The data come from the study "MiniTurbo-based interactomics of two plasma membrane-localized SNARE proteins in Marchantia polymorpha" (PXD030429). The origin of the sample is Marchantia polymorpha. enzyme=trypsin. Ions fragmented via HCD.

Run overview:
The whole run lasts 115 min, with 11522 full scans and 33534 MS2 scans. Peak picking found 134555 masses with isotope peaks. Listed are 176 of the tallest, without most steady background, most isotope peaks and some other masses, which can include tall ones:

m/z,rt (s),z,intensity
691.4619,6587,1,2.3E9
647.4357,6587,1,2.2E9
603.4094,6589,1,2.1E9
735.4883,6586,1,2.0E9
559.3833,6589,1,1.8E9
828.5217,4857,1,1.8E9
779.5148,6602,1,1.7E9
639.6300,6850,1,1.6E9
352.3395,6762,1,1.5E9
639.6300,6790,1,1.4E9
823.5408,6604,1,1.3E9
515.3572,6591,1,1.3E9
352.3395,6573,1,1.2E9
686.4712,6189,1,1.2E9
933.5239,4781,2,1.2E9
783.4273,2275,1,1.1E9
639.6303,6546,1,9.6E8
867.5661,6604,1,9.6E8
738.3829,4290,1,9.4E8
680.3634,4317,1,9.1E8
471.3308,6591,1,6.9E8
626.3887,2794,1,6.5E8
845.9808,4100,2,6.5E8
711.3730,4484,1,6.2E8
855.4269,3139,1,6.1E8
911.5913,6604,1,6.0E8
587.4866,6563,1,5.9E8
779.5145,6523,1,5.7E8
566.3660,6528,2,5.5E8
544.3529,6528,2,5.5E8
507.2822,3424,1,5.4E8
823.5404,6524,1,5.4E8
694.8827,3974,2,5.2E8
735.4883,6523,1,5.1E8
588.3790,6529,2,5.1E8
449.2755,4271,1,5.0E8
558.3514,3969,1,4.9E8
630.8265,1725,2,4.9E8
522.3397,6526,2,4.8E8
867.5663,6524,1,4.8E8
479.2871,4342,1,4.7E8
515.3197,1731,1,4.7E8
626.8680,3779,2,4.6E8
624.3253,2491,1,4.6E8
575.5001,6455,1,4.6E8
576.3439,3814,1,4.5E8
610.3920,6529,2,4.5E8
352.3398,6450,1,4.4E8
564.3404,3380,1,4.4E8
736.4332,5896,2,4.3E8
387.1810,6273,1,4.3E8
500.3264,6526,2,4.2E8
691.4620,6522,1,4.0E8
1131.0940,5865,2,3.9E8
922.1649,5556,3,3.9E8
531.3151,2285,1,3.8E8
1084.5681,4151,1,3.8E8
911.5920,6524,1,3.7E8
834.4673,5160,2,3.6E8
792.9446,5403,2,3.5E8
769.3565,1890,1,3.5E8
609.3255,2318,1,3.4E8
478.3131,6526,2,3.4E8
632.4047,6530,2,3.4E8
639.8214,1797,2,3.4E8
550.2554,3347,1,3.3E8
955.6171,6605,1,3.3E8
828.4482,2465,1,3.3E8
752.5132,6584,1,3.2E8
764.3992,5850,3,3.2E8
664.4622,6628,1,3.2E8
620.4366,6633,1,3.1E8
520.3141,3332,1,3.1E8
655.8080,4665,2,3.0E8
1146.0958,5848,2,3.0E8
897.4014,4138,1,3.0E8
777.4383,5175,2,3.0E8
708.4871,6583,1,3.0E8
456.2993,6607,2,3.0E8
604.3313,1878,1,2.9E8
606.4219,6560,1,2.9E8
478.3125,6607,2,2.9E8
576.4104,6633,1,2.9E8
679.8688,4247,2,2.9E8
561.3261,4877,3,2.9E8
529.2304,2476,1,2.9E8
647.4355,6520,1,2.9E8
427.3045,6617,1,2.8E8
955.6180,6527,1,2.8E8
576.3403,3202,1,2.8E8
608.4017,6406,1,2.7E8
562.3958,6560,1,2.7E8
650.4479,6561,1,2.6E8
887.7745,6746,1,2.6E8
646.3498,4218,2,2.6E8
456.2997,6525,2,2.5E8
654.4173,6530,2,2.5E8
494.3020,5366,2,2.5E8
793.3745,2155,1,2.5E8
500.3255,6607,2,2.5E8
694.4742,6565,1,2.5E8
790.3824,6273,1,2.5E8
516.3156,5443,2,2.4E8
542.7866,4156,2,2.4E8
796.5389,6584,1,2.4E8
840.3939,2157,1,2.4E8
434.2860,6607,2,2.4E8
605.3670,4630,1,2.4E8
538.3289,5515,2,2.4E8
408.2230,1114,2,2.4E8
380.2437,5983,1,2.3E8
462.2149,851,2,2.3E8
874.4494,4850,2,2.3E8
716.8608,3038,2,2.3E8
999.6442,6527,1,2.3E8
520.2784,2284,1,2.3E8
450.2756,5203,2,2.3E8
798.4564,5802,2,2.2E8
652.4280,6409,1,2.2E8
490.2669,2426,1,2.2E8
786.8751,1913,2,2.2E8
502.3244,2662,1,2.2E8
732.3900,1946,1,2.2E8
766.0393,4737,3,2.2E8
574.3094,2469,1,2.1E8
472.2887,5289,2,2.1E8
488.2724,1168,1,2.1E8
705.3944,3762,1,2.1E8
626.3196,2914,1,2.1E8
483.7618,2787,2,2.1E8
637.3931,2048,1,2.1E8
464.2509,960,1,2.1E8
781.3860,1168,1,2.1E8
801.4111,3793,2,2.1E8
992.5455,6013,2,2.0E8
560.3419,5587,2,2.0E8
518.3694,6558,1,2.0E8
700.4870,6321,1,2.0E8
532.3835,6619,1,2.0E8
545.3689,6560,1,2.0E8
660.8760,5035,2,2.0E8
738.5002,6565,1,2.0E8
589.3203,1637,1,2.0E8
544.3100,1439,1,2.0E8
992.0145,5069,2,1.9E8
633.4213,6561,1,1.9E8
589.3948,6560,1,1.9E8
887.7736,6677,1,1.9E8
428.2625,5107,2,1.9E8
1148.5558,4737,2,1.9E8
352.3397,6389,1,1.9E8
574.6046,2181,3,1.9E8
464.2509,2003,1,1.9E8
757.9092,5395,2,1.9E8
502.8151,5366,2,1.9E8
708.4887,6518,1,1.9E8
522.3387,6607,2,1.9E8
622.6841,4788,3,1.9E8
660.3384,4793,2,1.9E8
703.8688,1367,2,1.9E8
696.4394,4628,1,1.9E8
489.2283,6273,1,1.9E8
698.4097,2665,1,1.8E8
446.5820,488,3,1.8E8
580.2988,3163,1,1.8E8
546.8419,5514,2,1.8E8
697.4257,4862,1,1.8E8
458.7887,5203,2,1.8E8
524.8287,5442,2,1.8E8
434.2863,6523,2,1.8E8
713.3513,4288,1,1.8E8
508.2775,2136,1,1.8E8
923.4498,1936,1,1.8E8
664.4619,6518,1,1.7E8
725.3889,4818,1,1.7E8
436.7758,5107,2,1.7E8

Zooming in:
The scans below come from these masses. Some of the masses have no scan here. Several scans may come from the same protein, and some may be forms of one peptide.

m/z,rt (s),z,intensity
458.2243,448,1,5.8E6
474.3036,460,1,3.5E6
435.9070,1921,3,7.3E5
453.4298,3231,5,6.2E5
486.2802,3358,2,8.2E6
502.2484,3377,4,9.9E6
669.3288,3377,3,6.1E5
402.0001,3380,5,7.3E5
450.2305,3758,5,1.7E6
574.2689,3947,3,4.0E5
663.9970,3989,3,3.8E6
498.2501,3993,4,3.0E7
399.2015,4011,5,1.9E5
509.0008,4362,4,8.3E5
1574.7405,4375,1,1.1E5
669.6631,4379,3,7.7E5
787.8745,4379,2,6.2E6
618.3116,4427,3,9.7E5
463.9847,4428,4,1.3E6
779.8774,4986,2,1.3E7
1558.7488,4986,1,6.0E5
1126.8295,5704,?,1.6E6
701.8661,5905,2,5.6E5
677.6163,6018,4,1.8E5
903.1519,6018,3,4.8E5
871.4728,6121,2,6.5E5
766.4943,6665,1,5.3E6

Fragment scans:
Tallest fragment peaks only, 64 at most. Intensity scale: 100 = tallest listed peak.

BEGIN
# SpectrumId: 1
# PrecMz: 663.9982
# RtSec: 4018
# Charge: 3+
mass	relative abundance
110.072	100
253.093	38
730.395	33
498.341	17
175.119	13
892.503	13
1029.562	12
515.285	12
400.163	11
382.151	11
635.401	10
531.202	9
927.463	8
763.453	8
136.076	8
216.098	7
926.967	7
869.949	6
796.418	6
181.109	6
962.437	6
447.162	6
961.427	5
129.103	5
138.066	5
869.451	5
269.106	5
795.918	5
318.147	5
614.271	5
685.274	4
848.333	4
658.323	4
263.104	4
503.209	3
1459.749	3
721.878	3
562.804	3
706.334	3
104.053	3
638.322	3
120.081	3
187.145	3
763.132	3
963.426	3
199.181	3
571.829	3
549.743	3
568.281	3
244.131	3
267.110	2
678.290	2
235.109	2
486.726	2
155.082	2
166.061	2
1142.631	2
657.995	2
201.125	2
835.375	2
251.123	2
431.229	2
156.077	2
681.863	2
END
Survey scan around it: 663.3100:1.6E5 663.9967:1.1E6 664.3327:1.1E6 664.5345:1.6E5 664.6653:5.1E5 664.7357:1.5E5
Fragment assignments: {"175.119": "y1 +R", "498.341": "y4 +PLL", "635.401": "y5 +H", "763.453": "y6 +Q", "892.503": "y7 +E", "1029.562": "y8 +H", "515.285": "y8++", "1142.631": "y9 +L", "571.829": "y9++", "681.863": "y11++ +GY", "730.395": "y12++ +P", "795.918": "y13++ +M", "869.451": "y14++ +F", "926.967": "y15++ +D", "253.093": "b2 +HD", "400.163": "b3 +F", "531.202": "b4 +M", "685.274": "b6 +PG", "848.333": "b7 +Y", "961.427": "b8 +L", "549.743": "b9++ +H", "614.271": "b10++ +E", "678.290": "b11++ +Q", "721.878": "y12-NH3++", "382.151": "b3-H2O", "503.209": "a4", "657.995": "precursor-H2O+++", "658.323": "precursor-NH3+++", "155.082": "int PG", "235.109": "int DF-CO", "263.104": "int DF", "267.110": "int HE", "318.147": "int PGY", "431.229": "int PGYL", "104.053": "immonium M", "110.072": "immonium H", "120.081": "immonium F", "136.076": "immonium Y", "796.418": "y13++ isotope", "869.949": "y14++ isotope", "927.463": "y15++ isotope", "962.437": "b8 isotope"}
Candidate peptides: {"HDFMPGYLHEQHPLLR": 0.99}

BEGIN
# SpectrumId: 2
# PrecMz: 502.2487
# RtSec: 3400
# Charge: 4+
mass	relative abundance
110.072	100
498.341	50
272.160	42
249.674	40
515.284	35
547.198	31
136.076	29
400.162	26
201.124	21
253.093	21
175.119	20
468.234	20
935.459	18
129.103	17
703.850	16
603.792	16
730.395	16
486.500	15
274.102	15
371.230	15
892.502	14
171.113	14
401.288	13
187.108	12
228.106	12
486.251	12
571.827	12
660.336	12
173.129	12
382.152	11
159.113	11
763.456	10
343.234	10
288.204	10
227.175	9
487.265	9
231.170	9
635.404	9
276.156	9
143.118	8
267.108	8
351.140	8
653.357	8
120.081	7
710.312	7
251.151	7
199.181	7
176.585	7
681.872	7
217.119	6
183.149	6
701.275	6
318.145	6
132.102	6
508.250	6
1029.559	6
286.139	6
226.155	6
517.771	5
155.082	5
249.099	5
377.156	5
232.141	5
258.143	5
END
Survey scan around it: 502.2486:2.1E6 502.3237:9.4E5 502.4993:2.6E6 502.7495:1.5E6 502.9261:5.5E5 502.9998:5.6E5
Compared with scan 1, this peptide measures about 15.99 Da heavier. Shared peaks include scan 1's y5, y6, y7, y8, y8++, y9++, y11++ and y12++. Moved by the same mass: scan 1's b4 to 547.198, b6 to 701.275.
Fragment assignments: {"175.119": "y1 +R", "288.204": "y2 +L", "401.288": "y3 +L", "498.341": "y4 +P", "249.674": "y4++", "635.404": "y5 +H", "763.456": "y6 +Q", "892.502": "y7 +E", "1029.559": "y8 +H", "515.284": "y8++", "571.827": "y9++ +L", "653.357": "y10++ +Y", "681.872": "y11++ +G", "730.395": "y12++ +P", "487.265": "y12+++", "253.093": "b2 +HD", "400.162": "b3 +F", "547.198": "b4 +M(+15.99)", "274.102": "b4++", "701.275": "b6 +PG", "351.140": "b6++", "382.152": "b3-H2O", "486.251": "precursor-CH4SO++++", "155.082": "int PG", "199.181": "int LL-CO", "227.175": "int LL", "249.099": "int HE-H2O", "251.151": "int LH", "267.108": "int HE", "318.145": "int PGY", "508.250": "int LHEQ", "110.072": "immonium H", "120.081": "immonium F", "136.076": "immonium Y", "486.500": "precursor-CH4SO++++ isotope"}
Candidate peptides: {"HDFM(+15.99)PGYLHEQHPLLR": 0.99}

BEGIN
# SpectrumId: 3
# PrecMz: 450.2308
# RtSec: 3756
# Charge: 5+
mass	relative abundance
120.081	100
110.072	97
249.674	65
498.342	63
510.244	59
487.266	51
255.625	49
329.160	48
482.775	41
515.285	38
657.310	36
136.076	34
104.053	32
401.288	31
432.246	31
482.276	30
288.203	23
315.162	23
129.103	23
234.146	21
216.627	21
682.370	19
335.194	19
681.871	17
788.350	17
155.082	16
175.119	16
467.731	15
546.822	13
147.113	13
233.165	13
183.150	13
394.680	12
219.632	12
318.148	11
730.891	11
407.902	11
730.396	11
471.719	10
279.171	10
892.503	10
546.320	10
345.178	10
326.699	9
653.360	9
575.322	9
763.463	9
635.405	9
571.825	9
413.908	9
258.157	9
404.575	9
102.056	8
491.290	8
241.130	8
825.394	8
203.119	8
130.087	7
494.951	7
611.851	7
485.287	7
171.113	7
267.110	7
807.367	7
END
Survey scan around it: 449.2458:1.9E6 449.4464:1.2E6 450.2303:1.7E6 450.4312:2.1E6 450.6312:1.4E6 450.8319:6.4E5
Relative to scan 1, this peptide measures about 257.14 Da heavier. The peaks in common include that scan's y4, y5, y6, y7, y8++, y9++, y11++ and y12++. Moved by the same mass: scan 1's b2 to 510.244 (b4 here), b3 to 657.310 (b5 here), b4 to 788.350 (b6 here).
Fragment assignments: {"175.119": "y1 +R", "288.203": "y2 +L", "401.288": "y3 +L", "498.342": "y4 +P", "249.674": "y4++", "635.405": "y5 +H", "763.463": "y6 +Q", "892.503": "y7 +E", "515.285": "y8++ +H", "571.825": "y9++ +L", "653.360": "y10++ +Y", "681.871": "y11++ +G", "730.396": "y12++ +P", "487.266": "y12+++", "258.157": "b2 +TR", "510.244": "b4 +HD", "255.625": "b4++", "657.310": "b5 +F", "329.160": "b5++", "788.350": "b6 +M", "394.680": "b6++", "471.719": "b8++ +PG", "241.130": "b2-NH3", "155.082": "int PG", "267.110": "int HE", "318.148": "int PGY", "102.056": "immonium E", "104.053": "immonium M", "110.072": "immonium H", "120.081": "immonium F", "136.076": "immonium Y", "682.370": "y11++ isotope"}
Candidate peptides: {"TRHDFMPGYLHEQHPLLR": 0.99}

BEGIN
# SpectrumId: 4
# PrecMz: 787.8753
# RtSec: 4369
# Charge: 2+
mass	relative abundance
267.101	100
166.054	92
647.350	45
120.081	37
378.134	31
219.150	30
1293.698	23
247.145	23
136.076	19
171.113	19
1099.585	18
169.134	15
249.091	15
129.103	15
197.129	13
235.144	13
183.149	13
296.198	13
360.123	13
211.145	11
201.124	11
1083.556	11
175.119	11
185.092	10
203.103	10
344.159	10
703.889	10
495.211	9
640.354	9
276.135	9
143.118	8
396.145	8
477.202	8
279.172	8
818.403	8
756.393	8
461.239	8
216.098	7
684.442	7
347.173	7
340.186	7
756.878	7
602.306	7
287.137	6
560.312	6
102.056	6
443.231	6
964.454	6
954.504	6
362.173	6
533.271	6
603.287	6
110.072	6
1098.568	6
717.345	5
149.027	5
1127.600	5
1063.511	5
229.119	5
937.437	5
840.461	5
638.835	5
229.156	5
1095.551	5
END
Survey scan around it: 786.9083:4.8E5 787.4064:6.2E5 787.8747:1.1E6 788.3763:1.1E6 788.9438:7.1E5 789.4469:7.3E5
Fragment assignments: {"166.054": "y1 +M(+15.99)", "267.101": "y2 +T", "396.145": "y3 +E", "495.211": "y4 +V", "247.145": "b2 +FV", "533.271": "b5 +ANT", "203.103": "y2-CH4SO", "249.091": "y2-H2O", "378.134": "y3-H2O", "477.202": "y4-H2O", "937.437": "y8-H2O", "1063.511": "b10-NH3", "219.150": "a2", "143.118": "int VA-CO", "171.113": "int VA", "185.092": "int SP", "201.124": "int TV", "216.098": "int NT", "229.119": "int VE", "287.137": "int ANT", "344.159": "int PYT-H2O", "362.173": "int PYT", "461.239": "int PYTV", "560.312": "int PYTVV", "102.056": "immonium E", "120.081": "immonium F", "136.076": "immonium Y"}
Candidate peptides: {"FVANTSPYTVVETM(+15.99)": 0.98}

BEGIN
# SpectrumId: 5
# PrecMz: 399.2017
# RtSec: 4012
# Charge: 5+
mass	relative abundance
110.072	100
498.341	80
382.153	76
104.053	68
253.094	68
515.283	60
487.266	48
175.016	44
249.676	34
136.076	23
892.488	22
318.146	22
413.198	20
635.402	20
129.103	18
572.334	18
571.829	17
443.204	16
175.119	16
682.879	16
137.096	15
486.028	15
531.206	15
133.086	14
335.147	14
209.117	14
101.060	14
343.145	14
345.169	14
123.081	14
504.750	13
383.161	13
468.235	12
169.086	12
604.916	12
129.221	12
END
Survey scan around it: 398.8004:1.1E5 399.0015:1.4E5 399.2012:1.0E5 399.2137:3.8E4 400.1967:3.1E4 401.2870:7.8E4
Fragment assignments: {"175.119": "y1 +R", "498.341": "y4 +PLL", "249.676": "y4++", "635.402": "y5 +H", "892.488": "y7 +EQ", "515.283": "y8++ +H", "571.829": "y9++ +L", "487.266": "y12+++ +PGY", "253.094": "b2 +HD", "531.206": "b4 +FM", "343.145": "b6++ +PG", "382.153": "b3-H2O", "318.146": "int PGY", "104.053": "immonium M", "110.072": "immonium H", "136.076": "immonium Y", "572.334": "y9++ isotope"}
Candidate peptides: {"HDFMPGYLHEQHPLLR via the M+2 peak": 0.99}

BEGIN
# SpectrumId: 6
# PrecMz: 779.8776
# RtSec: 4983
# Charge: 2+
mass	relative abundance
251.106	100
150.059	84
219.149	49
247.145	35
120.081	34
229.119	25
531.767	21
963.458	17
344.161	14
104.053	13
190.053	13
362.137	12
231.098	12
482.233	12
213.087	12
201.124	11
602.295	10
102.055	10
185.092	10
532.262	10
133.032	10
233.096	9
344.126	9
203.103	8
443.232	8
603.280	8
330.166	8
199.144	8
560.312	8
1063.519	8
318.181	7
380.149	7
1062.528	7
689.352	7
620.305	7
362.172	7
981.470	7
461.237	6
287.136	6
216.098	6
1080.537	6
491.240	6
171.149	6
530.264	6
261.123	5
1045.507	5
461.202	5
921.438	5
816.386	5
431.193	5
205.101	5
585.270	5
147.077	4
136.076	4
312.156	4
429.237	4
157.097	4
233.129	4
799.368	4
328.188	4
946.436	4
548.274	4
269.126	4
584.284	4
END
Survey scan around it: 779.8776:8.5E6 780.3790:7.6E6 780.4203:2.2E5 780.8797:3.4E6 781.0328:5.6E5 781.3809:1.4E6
Compared with scan 4, this peptide measures about 16.00 Da lighter. The peaks in common include scan 4's b2. Moved by the same mass: that scan's y1 to 150.059, y2 to 251.106, y3 to 380.149.
Fragment assignments: {"150.059": "y1 +M", "251.106": "y2 +T", "380.149": "y3 +E", "247.145": "b2 +FV", "318.181": "b3 +A", "620.305": "b6 +NTS", "981.470": "b9 +PYT", "1080.537": "b10 +V", "233.096": "y2-H2O", "362.137": "y3-H2O", "461.202": "y4-H2O", "921.438": "y8-H2O", "602.295": "b6-H2O", "603.280": "b6-NH3", "963.458": "b9-H2O", "1062.528": "b10-H2O", "1063.519": "b10-NH3", "219.149": "a2", "157.097": "int SP-CO", "171.149": "int VV-CO", "185.092": "int SP", "199.144": "int VV", "201.124": "int TV", "203.103": "int ET-CO", "213.087": "int ET-H2O", "216.098": "int NT", "229.119": "int VE", "231.098": "int ET", "233.129": "int PY-CO", "261.123": "int PY", "269.126": "int ANT-H2O", "287.136": "int ANT", "312.156": "int VET-H2O", "328.188": "int VVE", "330.166": "int VET", "344.161": "int PYT-H2O", "362.172": "int PYT", "429.237": "int TVVE", "461.237": "int PYTV", "560.312": "int PYTVV", "689.352": "int PYTVVE", "102.055": "immonium E", "104.053": "immonium M", "120.081": "immonium F", "136.076": "immonium Y"}
Candidate peptides: {"FVANTSPYTVVETM": 0.99}

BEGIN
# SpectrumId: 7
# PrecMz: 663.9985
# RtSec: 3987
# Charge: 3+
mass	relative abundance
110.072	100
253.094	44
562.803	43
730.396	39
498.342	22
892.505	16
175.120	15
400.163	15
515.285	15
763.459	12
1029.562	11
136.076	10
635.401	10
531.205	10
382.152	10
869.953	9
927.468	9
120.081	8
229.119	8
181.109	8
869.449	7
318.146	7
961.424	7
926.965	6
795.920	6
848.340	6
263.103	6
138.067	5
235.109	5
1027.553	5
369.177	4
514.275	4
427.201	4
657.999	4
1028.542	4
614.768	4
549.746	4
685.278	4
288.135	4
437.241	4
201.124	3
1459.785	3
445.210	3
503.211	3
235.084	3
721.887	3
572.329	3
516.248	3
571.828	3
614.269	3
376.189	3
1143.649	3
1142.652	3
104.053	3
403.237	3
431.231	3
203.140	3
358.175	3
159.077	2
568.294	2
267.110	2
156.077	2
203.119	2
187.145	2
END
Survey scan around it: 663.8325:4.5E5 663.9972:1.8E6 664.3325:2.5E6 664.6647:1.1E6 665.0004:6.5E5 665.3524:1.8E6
Same precursor as scan 1. The peaks in common include that scan's y8, y8++, y9, y9++, y12++, y13++, y14++ and y15++.
Fragment assignments: {"175.120": "y1 +R", "498.342": "y4 +PLL", "635.401": "y5 +H", "763.459": "y6 +Q", "892.505": "y7 +E", "1029.562": "y8 +H", "515.285": "y8++", "1142.652": "y9 +L", "571.828": "y9++", "1459.785": "y12 +PGY", "730.396": "y12++", "795.920": "y13++ +M", "869.449": "y14++ +F", "926.965": "y15++ +D", "253.094": "b2 +HD", "400.163": "b3 +F", "531.205": "b4 +M", "685.278": "b6 +PG", "848.340": "b7 +Y", "961.424": "b8 +L", "549.746": "b9++ +H", "614.269": "b10++ +E", "721.887": "y12-NH3++", "235.084": "b2-H2O", "382.152": "b3-H2O", "503.211": "a4", "657.999": "precursor-H2O+++", "235.109": "int DF-CO", "263.103": "int DF", "267.110": "int HE", "318.146": "int PGY", "431.231": "int PGYL", "568.294": "int PGYLH", "104.053": "immonium M", "110.072": "immonium H", "120.081": "immonium F", "136.076": "immonium Y", "572.329": "y9++ isotope", "614.768": "b10++ isotope", "869.953": "y14++ isotope", "927.468": "y15++ isotope", "1143.649": "y9 isotope"}
Candidate peptides: {"HDFMPGYLHEQHPLLR": 0.99}

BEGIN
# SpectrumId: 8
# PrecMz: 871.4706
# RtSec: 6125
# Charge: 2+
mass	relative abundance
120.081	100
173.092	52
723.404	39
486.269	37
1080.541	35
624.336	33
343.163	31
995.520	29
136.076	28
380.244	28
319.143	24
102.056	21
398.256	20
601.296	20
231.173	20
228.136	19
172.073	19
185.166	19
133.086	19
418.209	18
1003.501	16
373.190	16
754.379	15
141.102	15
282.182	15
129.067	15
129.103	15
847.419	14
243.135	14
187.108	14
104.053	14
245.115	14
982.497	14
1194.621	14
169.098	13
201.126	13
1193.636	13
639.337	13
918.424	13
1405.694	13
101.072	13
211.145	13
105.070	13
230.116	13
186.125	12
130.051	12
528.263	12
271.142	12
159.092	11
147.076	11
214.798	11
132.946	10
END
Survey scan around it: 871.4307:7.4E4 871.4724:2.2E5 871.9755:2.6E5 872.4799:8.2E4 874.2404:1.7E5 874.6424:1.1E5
Fragment assignments: {"231.173": "y2 +VL", "129.067": "b2 +AG", "228.136": "b3 +V", "343.163": "b4 +D", "624.336": "b7 +PAL", "723.404": "b8 +V", "1080.541": "b11 +EEV", "1193.636": "b12 +I", "101.072": "a2", "271.142": "int GNV", "282.182": "int PAL", "319.143": "int FGN", "418.209": "int FGNV", "639.337": "int PALVEE", "102.056": "immonium E", "120.081": "immonium F"}
Candidate peptides: {"AGVDPALVEEVIFGNVL": 0.99}

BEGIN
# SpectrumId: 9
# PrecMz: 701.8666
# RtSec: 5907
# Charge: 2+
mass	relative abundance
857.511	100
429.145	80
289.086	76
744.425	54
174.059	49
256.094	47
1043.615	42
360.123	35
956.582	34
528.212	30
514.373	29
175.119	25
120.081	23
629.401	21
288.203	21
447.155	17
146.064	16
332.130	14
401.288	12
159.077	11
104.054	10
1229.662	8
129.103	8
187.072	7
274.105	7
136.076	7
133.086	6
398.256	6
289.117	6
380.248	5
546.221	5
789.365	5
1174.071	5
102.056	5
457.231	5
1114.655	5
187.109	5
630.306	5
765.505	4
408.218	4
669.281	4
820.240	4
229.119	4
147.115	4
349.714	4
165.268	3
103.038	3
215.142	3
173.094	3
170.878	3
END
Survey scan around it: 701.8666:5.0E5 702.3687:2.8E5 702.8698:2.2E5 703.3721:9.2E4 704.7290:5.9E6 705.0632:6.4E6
Fragment assignments: {"175.119": "y1 +R", "288.203": "y2 +L", "401.288": "y3 +I", "514.373": "y4 +I", "629.401": "y5 +D", "744.425": "y6 +D", "857.511": "y7 +L", "956.582": "y8 +V", "1043.615": "y9 +S", "1114.655": "y10 +A", "1229.662": "y11 +D", "174.059": "b1 +(+42.01)-M", "289.086": "b2 +D", "360.123": "b3 +A", "447.155": "b4 +S", "546.221": "b5 +V", "429.145": "b4-H2O", "528.212": "b5-H2O", "146.064": "a1", "332.130": "a3", "159.077": "int AS", "187.072": "int DA", "187.109": "int SV", "229.119": "int LD", "256.094": "int DAS-H2O", "274.105": "int DAS", "457.231": "int LDDI", "104.054": "immonium M"}
Candidate peptides: {"(+42.01)-MDASVLDDIILR": 0.99}

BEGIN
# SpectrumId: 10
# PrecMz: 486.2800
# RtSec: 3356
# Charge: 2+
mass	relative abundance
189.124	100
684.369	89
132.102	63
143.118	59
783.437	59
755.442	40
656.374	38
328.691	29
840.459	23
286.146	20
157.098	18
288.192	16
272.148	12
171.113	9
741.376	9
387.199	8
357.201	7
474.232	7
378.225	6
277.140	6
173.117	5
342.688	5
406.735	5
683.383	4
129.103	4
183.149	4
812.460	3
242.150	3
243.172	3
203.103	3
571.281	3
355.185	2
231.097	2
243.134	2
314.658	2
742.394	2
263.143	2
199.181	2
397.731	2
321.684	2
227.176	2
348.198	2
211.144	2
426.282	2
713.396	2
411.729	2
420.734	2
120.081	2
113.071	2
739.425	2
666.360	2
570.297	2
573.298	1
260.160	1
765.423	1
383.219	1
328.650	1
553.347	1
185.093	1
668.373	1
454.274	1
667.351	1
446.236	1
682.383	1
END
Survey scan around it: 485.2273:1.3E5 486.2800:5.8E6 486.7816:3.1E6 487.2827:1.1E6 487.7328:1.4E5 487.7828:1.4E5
Fragment assignments: {"132.102": "y1 +L", "189.124": "y2 +G", "288.192": "y3 +V", "231.097": "b2 +TE", "387.199": "b3 +R", "474.232": "b4 +S", "571.281": "b5 +P", "286.146": "b5++", "684.369": "b6 +I", "342.688": "b6++", "783.437": "b7 +V", "840.459": "b8 +G", "420.734": "b8++", "171.113": "y2-H2O", "277.140": "b5-H2O++", "666.360": "b6-H2O", "765.423": "b7-H2O", "383.219": "b7-H2O++", "411.729": "b8-H2O++", "203.103": "a2", "446.236": "a4", "656.374": "a6", "755.442": "a7", "812.460": "a8", "129.103": "int VG-CO", "157.098": "int VG", "183.149": "int PI-CO", "185.093": "int SP", "211.144": "int PI"}
Candidate peptides: {"TERSPIVGL": 0.99}

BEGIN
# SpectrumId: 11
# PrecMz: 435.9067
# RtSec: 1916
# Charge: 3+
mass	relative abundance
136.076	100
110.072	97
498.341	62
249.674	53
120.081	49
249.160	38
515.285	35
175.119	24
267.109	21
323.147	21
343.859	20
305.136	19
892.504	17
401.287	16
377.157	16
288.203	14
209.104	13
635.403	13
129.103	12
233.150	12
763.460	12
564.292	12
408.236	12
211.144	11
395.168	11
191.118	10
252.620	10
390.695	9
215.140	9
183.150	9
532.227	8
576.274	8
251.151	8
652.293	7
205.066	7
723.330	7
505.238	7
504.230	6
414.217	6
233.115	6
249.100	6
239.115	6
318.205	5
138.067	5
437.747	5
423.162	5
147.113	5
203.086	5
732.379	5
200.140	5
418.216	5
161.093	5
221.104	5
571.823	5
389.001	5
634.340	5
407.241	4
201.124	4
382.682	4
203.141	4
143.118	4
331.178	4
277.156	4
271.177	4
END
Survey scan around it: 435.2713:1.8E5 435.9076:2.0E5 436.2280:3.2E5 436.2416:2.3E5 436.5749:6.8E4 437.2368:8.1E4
Compared with scan 1, this peptide measures about 684.27 Da lighter. Shared peaks include that scan's y1, y4, y5, y6, y7, y8++ and y9++. Moved by the same mass: scan 1's b8 to 277.156 (b2 here).
Fragment assignments: {"175.119": "y1 +R", "288.203": "y2 +L", "401.287": "y3 +L", "498.341": "y4 +P", "249.674": "y4++", "635.403": "y5 +H", "318.205": "y5++", "763.460": "y6 +Q", "892.504": "y7 +E", "515.285": "y8++ +H", "343.859": "y8+++", "571.823": "y9++ +L", "277.156": "b2 +YL", "414.217": "b3 +H", "271.177": "y2-NH3", "437.747": "y7-H2O++", "249.160": "a2", "183.150": "int PL-CO", "211.144": "int PL", "239.115": "int HE-CO", "249.100": "int HE-H2O", "251.151": "int LH", "267.109": "int HE", "377.157": "int HEQ-H2O", "395.168": "int HEQ", "532.227": "int HEQH", "110.072": "immonium H", "136.076": "immonium Y"}
Candidate peptides: {"YLHEQHPLLR": 0.99}

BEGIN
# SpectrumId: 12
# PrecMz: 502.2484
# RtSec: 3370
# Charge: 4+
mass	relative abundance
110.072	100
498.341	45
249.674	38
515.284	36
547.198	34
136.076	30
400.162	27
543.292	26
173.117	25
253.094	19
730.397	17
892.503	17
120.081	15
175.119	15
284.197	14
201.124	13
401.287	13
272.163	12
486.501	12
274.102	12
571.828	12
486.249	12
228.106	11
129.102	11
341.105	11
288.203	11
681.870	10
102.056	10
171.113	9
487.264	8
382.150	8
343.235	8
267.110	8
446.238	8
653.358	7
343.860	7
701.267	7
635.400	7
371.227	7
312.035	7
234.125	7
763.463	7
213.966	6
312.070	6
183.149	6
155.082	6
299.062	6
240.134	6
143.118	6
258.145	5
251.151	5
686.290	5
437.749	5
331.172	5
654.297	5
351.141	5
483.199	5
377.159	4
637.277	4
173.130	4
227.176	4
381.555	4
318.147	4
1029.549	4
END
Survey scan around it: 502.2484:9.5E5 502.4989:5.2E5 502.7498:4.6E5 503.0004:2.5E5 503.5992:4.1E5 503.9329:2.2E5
The same precursor as scan 2. Recurring here: scan 2's y6, y7, y8++, y9++, y10++, y11++, y12++ and y12+++.
Fragment assignments: {"175.119": "y1 +R", "288.203": "y2 +L", "401.287": "y3 +L", "498.341": "y4 +P", "249.674": "y4++", "635.400": "y5 +H", "763.463": "y6 +Q", "892.503": "y7 +E", "515.284": "y8++ +H", "343.860": "y8+++", "571.828": "y9++ +L", "381.555": "y9+++", "653.358": "y10++ +Y", "681.870": "y11++ +G", "730.397": "y12++ +P", "487.264": "y12+++", "253.094": "b2 +HD", "400.162": "b3 +F", "547.198": "b4 +M(+15.99)", "274.102": "b4++", "701.267": "b6 +PG", "351.141": "b6++", "686.290": "b11++", "437.749": "y7-H2O++", "382.150": "b3-H2O", "483.199": "b4-CH4SO", "637.277": "b6-CH4SO", "486.249": "precursor-CH4SO++++", "155.082": "int PG", "227.176": "int LL", "251.151": "int LH", "267.110": "int HE", "318.147": "int PGY", "102.056": "immonium E", "110.072": "immonium H", "120.081": "immonium F", "136.076": "immonium Y", "486.501": "precursor-CH4SO++++ isotope"}
Candidate peptides: {"HDFM(+15.99)PGYLHEQHPLLR": 0.99}

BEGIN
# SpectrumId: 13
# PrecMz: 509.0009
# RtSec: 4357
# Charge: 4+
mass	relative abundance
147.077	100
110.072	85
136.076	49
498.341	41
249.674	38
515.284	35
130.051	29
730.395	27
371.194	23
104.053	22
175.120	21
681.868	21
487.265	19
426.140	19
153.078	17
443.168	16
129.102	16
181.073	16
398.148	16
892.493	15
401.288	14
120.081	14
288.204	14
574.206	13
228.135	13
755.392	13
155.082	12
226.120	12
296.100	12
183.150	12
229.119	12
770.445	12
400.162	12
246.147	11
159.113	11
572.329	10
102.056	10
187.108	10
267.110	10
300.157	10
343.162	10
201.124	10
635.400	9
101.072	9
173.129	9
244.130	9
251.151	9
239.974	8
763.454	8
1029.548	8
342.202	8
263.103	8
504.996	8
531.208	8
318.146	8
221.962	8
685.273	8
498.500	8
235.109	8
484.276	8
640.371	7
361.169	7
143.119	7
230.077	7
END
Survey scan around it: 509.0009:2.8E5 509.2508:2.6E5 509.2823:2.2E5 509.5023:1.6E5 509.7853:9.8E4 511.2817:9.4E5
Relative to scan 7, this peptide measures about 43.00 Da heavier. The peaks in common include scan 7's y1, y4, y5, y6, y7, y8++ and y12++. Shifted by that mass: scan 7's b2 to 296.100, b3 to 443.168, b4 to 574.206.
Fragment assignments: {"175.120": "y1 +R", "288.204": "y2 +L", "401.288": "y3 +L", "498.341": "y4 +P", "249.674": "y4++", "635.400": "y5 +H", "763.454": "y6 +Q", "892.493": "y7 +E", "515.284": "y8++ +H", "681.868": "y11++ +GYL", "730.395": "y12++ +P", "487.265": "y12+++", "181.073": "b1 +(+43.01)-H", "296.100": "b2 +D", "443.168": "b3 +F", "574.206": "b4 +M", "153.078": "a1", "155.082": "int PG", "235.109": "int DF-CO", "251.151": "int LH", "263.103": "int DF", "267.110": "int HE", "318.146": "int PGY", "101.072": "immonium Q", "102.056": "immonium E", "104.053": "immonium M", "110.072": "immonium H", "120.081": "immonium F", "136.076": "immonium Y"}
Candidate peptides: {"(+43.01)-HDFMPGYLHEQHPLLR": 0.90}

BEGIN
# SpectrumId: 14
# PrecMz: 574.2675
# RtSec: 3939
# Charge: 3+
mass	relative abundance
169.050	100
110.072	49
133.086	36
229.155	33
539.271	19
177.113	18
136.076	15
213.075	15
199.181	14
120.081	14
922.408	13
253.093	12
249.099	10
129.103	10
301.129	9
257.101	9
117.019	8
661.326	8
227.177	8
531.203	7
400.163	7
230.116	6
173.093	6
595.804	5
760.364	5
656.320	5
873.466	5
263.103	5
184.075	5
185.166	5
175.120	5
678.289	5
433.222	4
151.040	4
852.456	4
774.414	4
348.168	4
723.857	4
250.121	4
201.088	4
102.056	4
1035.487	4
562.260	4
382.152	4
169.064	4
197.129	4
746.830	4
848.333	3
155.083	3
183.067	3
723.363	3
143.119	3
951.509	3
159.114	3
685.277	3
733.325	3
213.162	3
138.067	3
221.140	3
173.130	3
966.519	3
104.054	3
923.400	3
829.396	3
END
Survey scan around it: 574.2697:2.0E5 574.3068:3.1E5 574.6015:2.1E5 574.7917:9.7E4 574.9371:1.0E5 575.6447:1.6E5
Against scan 1, this peptide measures about 269.19 Da lighter. The peaks in common include scan 1's b2, b3, b4, b6, b7 and b11++. Shifted by that mass, divided by the ion's charge: scan 1's y4 to 229.155 (y2 here), y8 to 760.364 (y6 here), y12++ to 595.804 (y10++ here), y13++ to 661.326 (y11++ here).
Fragment assignments: {"229.155": "y2 +PL", "760.364": "y6", "873.466": "y7 +L", "595.804": "y10++ +PGY", "661.326": "y11++ +M", "253.093": "b2 +HD", "400.163": "b3 +F", "531.203": "b4 +M", "685.277": "b6 +PG", "848.333": "b7 +Y", "678.289": "b11++", "746.830": "b12++ +H", "382.152": "b3-H2O", "257.101": "b4-H2O++", "102.056": "immonium E", "104.054": "immonium M", "110.072": "immonium H", "120.081": "immonium F", "136.076": "immonium Y"}
Candidate peptides: {"HDFMPGYLHEQHPL": 0.99}

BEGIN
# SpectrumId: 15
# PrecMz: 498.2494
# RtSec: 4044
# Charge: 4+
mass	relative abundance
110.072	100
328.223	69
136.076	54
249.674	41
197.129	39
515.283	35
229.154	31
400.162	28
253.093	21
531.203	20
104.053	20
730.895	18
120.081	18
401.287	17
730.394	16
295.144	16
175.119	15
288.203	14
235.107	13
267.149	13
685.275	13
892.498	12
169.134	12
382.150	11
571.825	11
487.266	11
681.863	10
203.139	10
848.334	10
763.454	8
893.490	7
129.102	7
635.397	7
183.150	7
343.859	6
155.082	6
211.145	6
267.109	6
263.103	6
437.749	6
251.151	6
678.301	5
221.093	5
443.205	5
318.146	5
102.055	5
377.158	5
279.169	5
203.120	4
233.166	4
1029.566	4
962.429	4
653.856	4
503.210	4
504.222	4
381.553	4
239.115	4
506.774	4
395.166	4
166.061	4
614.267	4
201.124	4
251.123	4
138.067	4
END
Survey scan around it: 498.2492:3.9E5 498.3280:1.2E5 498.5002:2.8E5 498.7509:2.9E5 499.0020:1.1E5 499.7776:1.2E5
The same neutral mass as scan 1, at another charge and at about the same time. Shared peaks include that scan's y5, y6, y7, y8, y8++, y9++, y11++ and y12++.
Fragment assignments: {"175.119": "y1 +R", "288.203": "y2 +L", "401.287": "y3 +L", "249.674": "y4++ +P", "635.397": "y5 +H", "763.454": "y6 +Q", "892.498": "y7 +E", "1029.566": "y8 +H", "515.283": "y8++", "343.859": "y8+++", "571.825": "y9++ +L", "381.553": "y9+++", "681.863": "y11++ +GY", "730.394": "y12++ +P", "487.266": "y12+++", "253.093": "b2 +HD", "400.162": "b3 +F", "531.203": "b4 +M", "685.275": "b6 +PG", "848.334": "b7 +Y", "614.267": "b10++ +LHE", "678.301": "b11++ +Q", "437.749": "y7-H2O++", "506.774": "y8-NH3++", "382.150": "b3-H2O", "503.210": "a4", "155.082": "int PG", "183.150": "int PL-CO", "211.145": "int PL", "221.093": "int GY", "235.107": "int DF-CO", "239.115": "int HE-CO", "251.151": "int LH", "263.103": "int DF", "267.109": "int HE", "318.146": "int PGY", "377.158": "int HEQ-H2O", "395.166": "int HEQ", "102.055": "immonium E", "104.053": "immonium M", "110.072": "immonium H", "120.081": "immonium F", "136.076": "immonium Y", "730.895": "y12++ isotope"}
Candidate peptides: {"HDFMPGYLHEQHPLLR": 0.99}

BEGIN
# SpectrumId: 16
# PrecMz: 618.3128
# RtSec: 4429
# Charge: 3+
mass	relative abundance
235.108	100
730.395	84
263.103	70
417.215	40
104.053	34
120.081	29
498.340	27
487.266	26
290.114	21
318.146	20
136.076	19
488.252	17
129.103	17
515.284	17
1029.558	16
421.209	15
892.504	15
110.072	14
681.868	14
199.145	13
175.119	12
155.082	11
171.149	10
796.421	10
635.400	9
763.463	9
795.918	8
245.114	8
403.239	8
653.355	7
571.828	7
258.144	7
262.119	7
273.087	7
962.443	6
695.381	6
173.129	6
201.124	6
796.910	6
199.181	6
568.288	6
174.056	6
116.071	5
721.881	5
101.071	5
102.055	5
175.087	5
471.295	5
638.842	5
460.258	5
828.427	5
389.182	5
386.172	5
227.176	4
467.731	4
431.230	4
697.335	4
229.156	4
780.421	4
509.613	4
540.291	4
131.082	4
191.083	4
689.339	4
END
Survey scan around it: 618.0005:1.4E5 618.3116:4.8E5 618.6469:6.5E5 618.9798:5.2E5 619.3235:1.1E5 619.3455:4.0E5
Relative to scan 15, the neutral mass is about 137.05 Da lighter. The peaks in common include scan 15's y6, y7, y8, y8++, y9++, y11++, y12++ and y12+++. Moved by the same mass: scan 15's b3 to 263.103 (b2 here).
Fragment assignments: {"175.119": "y1 +R", "498.340": "y4 +PLL", "635.400": "y5 +H", "763.463": "y6 +Q", "892.504": "y7 +E", "1029.558": "y8 +H", "515.284": "y8++", "571.828": "y9++ +L", "653.355": "y10++ +Y", "681.868": "y11++ +G", "730.395": "y12++ +P", "487.266": "y12+++", "795.918": "y13++ +M", "263.103": "b2 +DF", "721.881": "y12-NH3++", "235.108": "a2", "155.082": "int PG", "199.181": "int LL-CO", "227.176": "int LL", "318.146": "int PGY", "431.230": "int PGYL", "568.288": "int PGYLH", "697.335": "int PGYLHE", "101.071": "immonium Q", "102.055": "immonium E", "104.053": "immonium M", "110.072": "immonium H", "120.081": "immonium F", "136.076": "immonium Y", "796.421": "y13++ isotope"}
Candidate peptides: {"DFMPGYLHEQHPLLR": 0.99}

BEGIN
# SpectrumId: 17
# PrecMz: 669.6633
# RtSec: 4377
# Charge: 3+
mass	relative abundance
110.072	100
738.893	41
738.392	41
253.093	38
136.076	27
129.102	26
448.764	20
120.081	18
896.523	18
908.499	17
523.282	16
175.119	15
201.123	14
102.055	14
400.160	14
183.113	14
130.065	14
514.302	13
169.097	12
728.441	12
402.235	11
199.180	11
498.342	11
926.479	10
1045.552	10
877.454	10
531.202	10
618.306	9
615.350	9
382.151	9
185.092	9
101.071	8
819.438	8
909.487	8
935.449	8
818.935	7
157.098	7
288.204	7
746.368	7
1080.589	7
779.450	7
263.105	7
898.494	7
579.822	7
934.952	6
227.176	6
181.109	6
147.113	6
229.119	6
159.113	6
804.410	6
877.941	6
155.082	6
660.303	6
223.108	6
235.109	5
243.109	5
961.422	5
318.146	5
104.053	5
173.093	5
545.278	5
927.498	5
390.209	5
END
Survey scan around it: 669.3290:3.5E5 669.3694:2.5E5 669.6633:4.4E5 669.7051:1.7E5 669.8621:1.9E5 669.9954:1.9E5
Fragment assignments: {"175.119": "y1 +R", "288.204": "y2 +L", "498.342": "y4 +PL", "779.450": "y6 +QH(+15.99)", "908.499": "y7 +E", "1045.552": "y8 +H", "523.282": "y8++", "579.822": "y9++ +L", "738.392": "y12++ +PGY", "877.454": "y14++ +FM", "934.952": "y15++ +D", "253.093": "b2 +HD", "400.160": "b3 +F", "531.202": "b4 +M", "961.422": "b8", "382.151": "b3-H2O", "155.082": "int PG", "199.180": "int LL-CO", "227.176": "int LL", "235.109": "int DF-CO", "263.105": "int DF", "318.146": "int PGY", "101.071": "immonium Q", "102.055": "immonium E", "104.053": "immonium M", "110.072": "immonium H", "120.081": "immonium F", "136.076": "immonium Y", "738.893": "y12++ isotope", "935.449": "y15++ isotope"}
Candidate peptides: {"HDFMPGYLHEQH(+15.99)PLLR via the M+1 peak": 0.40}

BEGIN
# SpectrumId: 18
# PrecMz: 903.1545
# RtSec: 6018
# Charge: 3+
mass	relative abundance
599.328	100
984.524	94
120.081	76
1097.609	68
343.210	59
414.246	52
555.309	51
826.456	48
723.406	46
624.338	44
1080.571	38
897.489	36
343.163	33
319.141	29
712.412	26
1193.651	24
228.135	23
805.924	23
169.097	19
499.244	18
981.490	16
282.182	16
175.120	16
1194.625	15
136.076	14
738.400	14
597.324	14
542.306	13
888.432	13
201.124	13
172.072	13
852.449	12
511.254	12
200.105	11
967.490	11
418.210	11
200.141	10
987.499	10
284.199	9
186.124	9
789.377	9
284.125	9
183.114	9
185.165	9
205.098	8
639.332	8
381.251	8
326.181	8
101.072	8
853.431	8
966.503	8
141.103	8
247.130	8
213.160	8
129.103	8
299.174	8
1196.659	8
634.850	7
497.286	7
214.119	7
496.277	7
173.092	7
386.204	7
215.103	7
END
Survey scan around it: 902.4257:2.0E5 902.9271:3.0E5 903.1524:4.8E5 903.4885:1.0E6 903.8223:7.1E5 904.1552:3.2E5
Against scan 8, the neutral mass is about 965.52 Da heavier. Recurring here: that scan's b3, b4, b7, b8 and b12.
Fragment assignments: {"175.120": "y1 +R", "343.210": "y3 +PA", "414.246": "y4 +A", "542.306": "y5 +Q", "599.328": "y6 +G", "712.412": "y7 +L", "826.456": "y8 +N", "897.489": "y9 +A", "984.524": "y10 +S", "1097.609": "y11 +L", "228.135": "b3 +AGV", "343.163": "b4 +D", "511.254": "b6 +PA", "624.338": "b7 +L", "723.406": "b8 +V", "852.449": "b9 +E", "981.490": "b10 +E", "1193.651": "b12 +VI", "326.181": "y3-NH3", "967.490": "y10-NH3", "101.072": "a2", "200.141": "a3", "141.103": "int PA-CO", "169.097": "int PA", "172.072": "int GN", "183.114": "int LS-H2O", "185.165": "int LV-CO", "186.124": "int NV-CO", "200.105": "int QA", "201.124": "int LS", "205.098": "int FG", "213.160": "int LV", "214.119": "int NV", "215.103": "int VD", "282.182": "int PAL", "284.125": "int DPA", "284.199": "int ALV", "299.174": "int ANL", "319.141": "int FGN", "381.251": "int PALV", "386.204": "int LSAN", "418.210": "int FGNV", "120.081": "immonium F"}
Candidate peptides: {"AGVDPALVEEVIFGNVLSANLGQAPAR": 0.99}

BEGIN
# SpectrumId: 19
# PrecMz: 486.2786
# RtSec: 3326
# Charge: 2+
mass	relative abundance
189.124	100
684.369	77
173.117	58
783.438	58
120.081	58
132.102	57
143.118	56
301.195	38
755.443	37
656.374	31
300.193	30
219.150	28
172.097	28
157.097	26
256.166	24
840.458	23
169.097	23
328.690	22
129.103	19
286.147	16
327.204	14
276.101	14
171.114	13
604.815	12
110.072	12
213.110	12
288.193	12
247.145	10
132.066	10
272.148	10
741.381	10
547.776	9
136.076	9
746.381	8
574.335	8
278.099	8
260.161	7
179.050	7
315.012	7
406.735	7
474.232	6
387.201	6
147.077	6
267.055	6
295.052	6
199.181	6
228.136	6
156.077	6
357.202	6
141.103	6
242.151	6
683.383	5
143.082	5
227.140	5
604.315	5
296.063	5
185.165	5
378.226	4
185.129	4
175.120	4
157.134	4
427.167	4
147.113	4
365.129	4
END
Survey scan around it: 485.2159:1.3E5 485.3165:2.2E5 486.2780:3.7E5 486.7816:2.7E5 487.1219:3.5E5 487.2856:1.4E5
Same precursor as scan 10. The peaks in common include scan 10's b4, b5++, b6, b7, b8, y1, y2 and y3.
Fragment assignments: {"132.102": "y1 +L", "189.124": "y2 +G", "288.193": "y3 +V", "387.201": "b3 +TER", "474.232": "b4 +S", "286.147": "b5++ +P", "684.369": "b6 +I", "783.438": "b7 +V", "840.458": "b8 +G", "171.114": "y2-H2O", "656.374": "a6", "755.443": "a7"}
Candidate peptides: {"TERSPIVGL": 0.99}

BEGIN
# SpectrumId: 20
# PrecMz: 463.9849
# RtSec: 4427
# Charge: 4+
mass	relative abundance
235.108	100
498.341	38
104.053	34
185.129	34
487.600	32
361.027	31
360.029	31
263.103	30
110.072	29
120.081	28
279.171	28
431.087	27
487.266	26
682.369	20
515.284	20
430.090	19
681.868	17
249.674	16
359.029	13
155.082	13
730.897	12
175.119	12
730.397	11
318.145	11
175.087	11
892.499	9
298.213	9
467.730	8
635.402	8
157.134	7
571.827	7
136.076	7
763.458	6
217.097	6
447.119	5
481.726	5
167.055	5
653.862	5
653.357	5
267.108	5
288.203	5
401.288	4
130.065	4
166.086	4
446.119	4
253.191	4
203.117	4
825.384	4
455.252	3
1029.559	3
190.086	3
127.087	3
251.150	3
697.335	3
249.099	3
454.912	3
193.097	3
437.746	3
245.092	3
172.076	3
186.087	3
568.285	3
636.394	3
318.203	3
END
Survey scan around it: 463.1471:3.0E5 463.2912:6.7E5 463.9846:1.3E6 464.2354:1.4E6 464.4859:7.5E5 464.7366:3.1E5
Same neutral mass as scan 16, in a different charge state and at about the same time. Recurring here: that scan's y7, y8, y8++, y9++, y10++, y11++, y12++ and y12+++.
Fragment assignments: {"175.119": "y1 +R", "288.203": "y2 +L", "401.288": "y3 +L", "498.341": "y4 +P", "249.674": "y4++", "635.402": "y5 +H", "318.203": "y5++", "763.458": "y6 +Q", "892.499": "y7 +E", "1029.559": "y8 +H", "515.284": "y8++", "571.827": "y9++ +L", "653.357": "y10++ +Y", "681.868": "y11++ +G", "454.912": "y11+++", "730.397": "y12++ +P", "487.266": "y12+++", "263.103": "b2 +DF", "437.746": "y7-H2O++", "245.092": "b2-H2O", "235.108": "a2", "127.087": "int PG-CO", "155.082": "int PG", "249.099": "int HE-H2O", "251.150": "int LH", "267.108": "int HE", "318.145": "int PGY", "568.285": "int PGYLH", "697.335": "int PGYLHE", "104.053": "immonium M", "110.072": "immonium H", "120.081": "immonium F", "136.076": "immonium Y", "487.600": "y12+++ isotope", "653.862": "y10++ isotope", "682.369": "y11++ isotope", "730.897": "y12++ isotope"}
Candidate peptides: {"DFMPGYLHEQHPLLR": 0.99}

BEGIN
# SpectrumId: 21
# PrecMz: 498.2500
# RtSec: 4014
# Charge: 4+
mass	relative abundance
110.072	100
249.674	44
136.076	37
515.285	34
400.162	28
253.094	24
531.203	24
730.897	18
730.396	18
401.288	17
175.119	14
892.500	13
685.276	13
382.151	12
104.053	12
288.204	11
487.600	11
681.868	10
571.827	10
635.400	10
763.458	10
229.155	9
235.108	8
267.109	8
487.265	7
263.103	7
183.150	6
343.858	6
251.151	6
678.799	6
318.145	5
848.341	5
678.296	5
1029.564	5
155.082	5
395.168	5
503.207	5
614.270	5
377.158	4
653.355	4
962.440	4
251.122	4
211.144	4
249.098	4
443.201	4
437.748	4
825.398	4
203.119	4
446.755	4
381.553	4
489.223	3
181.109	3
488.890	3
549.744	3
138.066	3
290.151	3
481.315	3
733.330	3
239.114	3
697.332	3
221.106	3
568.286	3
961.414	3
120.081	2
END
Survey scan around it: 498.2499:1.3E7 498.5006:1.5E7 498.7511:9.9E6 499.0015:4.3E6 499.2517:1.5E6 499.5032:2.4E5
Same neutral mass as scan 1, at another charge and at about the same time. Recurring here: that scan's y5, y6, y7, y8, y8++, y9++, y11++ and y12++.
Fragment assignments: {"175.119": "y1 +R", "288.204": "y2 +L", "401.288": "y3 +L", "249.674": "y4++ +P", "635.400": "y5 +H", "763.458": "y6 +Q", "892.500": "y7 +E", "446.755": "y7++", "1029.564": "y8 +H", "515.285": "y8++", "343.858": "y8+++", "571.827": "y9++ +L", "381.553": "y9+++", "653.355": "y10++ +Y", "681.868": "y11++ +G", "730.396": "y12++ +P", "487.265": "y12+++", "253.094": "b2 +HD", "400.162": "b3 +F", "531.203": "b4 +M", "685.276": "b6 +PG", "848.341": "b7 +Y", "549.744": "b9++ +LH", "614.270": "b10++ +E", "678.296": "b11++ +Q", "481.315": "y4-NH3", "437.748": "y7-H2O++", "382.151": "b3-H2O", "503.207": "a4", "155.082": "int PG", "183.150": "int PL-CO", "211.144": "int PL", "235.108": "int DF-CO", "239.114": "int HE-CO", "249.098": "int HE-H2O", "251.151": "int LH", "263.103": "int DF", "267.109": "int HE", "318.145": "int PGY", "377.158": "int HEQ-H2O", "395.168": "int HEQ", "568.286": "int PGYLH", "697.332": "int PGYLHE", "104.053": "immonium M", "110.072": "immonium H", "120.081": "immonium F", "136.076": "immonium Y", "487.600": "y12+++ isotope", "678.799": "b11++ isotope", "730.897": "y12++ isotope"}
Candidate peptides: {"HDFMPGYLHEQHPLLR": 0.99}

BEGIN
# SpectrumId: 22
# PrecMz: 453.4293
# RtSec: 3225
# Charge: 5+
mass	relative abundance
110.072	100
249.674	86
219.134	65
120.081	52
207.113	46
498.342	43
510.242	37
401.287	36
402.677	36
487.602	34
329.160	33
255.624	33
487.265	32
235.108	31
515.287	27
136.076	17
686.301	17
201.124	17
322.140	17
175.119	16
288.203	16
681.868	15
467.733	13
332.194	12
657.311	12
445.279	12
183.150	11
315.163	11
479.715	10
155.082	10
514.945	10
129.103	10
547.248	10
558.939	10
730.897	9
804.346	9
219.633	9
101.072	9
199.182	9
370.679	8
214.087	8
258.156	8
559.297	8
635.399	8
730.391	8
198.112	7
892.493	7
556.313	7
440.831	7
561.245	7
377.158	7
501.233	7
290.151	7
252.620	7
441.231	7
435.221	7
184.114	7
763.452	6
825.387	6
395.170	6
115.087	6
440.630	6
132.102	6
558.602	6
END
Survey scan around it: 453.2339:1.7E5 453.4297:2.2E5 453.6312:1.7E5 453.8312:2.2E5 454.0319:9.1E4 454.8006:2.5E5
Relative to scan 3, this peptide measures about 15.99 Da heavier. The peaks in common include scan 3's y4++, y5, y6, y7, y8++, y11++, y12++ and y12+++. Moved by the same mass, divided by the ion's charge: scan 3's b6 to 804.346, b6++ to 402.677, b8++ to 479.715.
Fragment assignments: {"175.119": "y1 +R", "288.203": "y2 +L", "401.287": "y3 +L", "498.342": "y4 +P", "249.674": "y4++", "635.399": "y5 +H", "763.452": "y6 +Q", "892.493": "y7 +E", "515.287": "y8++ +H", "681.868": "y11++ +GYL", "730.391": "y12++ +P", "487.265": "y12+++", "258.156": "b2 +TR", "198.112": "b3++ +H", "510.242": "b4 +D", "255.624": "b4++", "657.311": "b5 +F", "329.160": "b5++", "804.346": "b6 +M(+15.99)", "402.677": "b6++", "479.715": "b8++ +PG", "561.245": "b9++ +Y", "440.630": "precursor-CH4SO^5", "155.082": "int PG", "377.158": "int HEQ-H2O", "395.170": "int HEQ", "101.072": "immonium Q", "110.072": "immonium H", "120.081": "immonium F", "136.076": "immonium Y", "440.831": "precursor-CH4SO^5 isotope", "487.602": "y12+++ isotope", "730.897": "y12++ isotope"}
Candidate peptides: {"TRHDFM(+15.99)PGYLHEQHPLLR": 0.99}

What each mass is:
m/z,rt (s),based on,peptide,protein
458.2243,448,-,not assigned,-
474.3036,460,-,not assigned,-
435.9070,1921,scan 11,YLHEQHPLLR,Chloride channel protein (A0AAF6B4L8)
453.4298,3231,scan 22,TRHDFM(+15.99)PGYLHEQHPLLR,Chloride channel protein (A0AAF6B4L8)
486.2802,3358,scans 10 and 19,TERSPIVGL,Chloride channel protein (A0AAF6B4L8)
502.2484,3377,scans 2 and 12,HDFM(+15.99)PGYLHEQHPLLR,Chloride channel protein (A0AAF6B4L8)
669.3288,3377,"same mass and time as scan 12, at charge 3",HDFM(+15.99)PGYLHEQHPLLR,Chloride channel protein (A0AAF6B4L8)
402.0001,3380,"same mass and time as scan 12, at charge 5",HDFM(+15.99)PGYLHEQHPLLR,Chloride channel protein (A0AAF6B4L8)
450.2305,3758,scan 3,TRHDFMPGYLHEQHPLLR,Chloride channel protein (A0AAF6B4L8)
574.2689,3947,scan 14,HDFMPGYLHEQHPL,Chloride channel protein (A0AAF6B4L8)
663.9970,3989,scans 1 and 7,HDFMPGYLHEQHPLLR,Chloride channel protein (A0AAF6B4L8)
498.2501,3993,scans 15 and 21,HDFMPGYLHEQHPLLR,Chloride channel protein (A0AAF6B4L8)
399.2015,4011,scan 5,HDFMPGYLHEQHPLLR via the M+2 peak,Chloride channel protein (A0AAF6B4L8)
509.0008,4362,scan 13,(+43.01)-HDFMPGYLHEQHPLLR,Chloride channel protein (A0AAF6B4L8)
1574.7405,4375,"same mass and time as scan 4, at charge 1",FVANTSPYTVVETM(+15.99),Chloride channel protein (A0AAF6B4L8)
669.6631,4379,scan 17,HDFMPGYLHEQH(+15.99)PLLR via the M+1 peak (only a guess),"Chloride channel protein (A0AAF6B4L8), if the peptide is right"
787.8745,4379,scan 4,FVANTSPYTVVETM(+15.99),Chloride channel protein (A0AAF6B4L8)
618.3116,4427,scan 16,DFMPGYLHEQHPLLR,Chloride channel protein (A0AAF6B4L8)
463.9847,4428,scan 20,DFMPGYLHEQHPLLR,Chloride channel protein (A0AAF6B4L8)
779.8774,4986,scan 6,FVANTSPYTVVETM,Chloride channel protein (A0AAF6B4L8)
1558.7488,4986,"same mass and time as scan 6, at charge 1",FVANTSPYTVVETM,Chloride channel protein (A0AAF6B4L8)
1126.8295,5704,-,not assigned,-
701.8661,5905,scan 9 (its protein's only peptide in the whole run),(+42.01)-MDASVLDDIILR,Serine/threonine-protein phosphatase (A0A176WQ31) (rests on one peptide)
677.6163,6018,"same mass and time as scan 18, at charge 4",AGVDPALVEEVIFGNVLSANLGQAPAR,Uncharacterized protein (A0A176WFX6)
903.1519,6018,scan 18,AGVDPALVEEVIFGNVLSANLGQAPAR,Uncharacterized protein (A0A176WFX6)
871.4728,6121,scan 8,AGVDPALVEEVIFGNVL,Uncharacterized protein (A0A176WFX6)
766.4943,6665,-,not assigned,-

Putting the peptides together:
- Scans 1, 2, 3, 4, 5, 6, 7, 10, 11, 12, 13, 14, 15, 16, 19, 20, 21 and 22: 7 peptides of Chloride channel protein (Mp_3g25240, A0AAF6B4L8). These scans cover residues 726-739, 765-773 and 775-792 of its 792 residues. Scan 17 may belong here too.
- Scans 8 and 18: 2 peptides of Uncharacterized protein (AXG93_2912s1090, A0A176WFX6). These scans cover residues 91-117 of its 451 residues.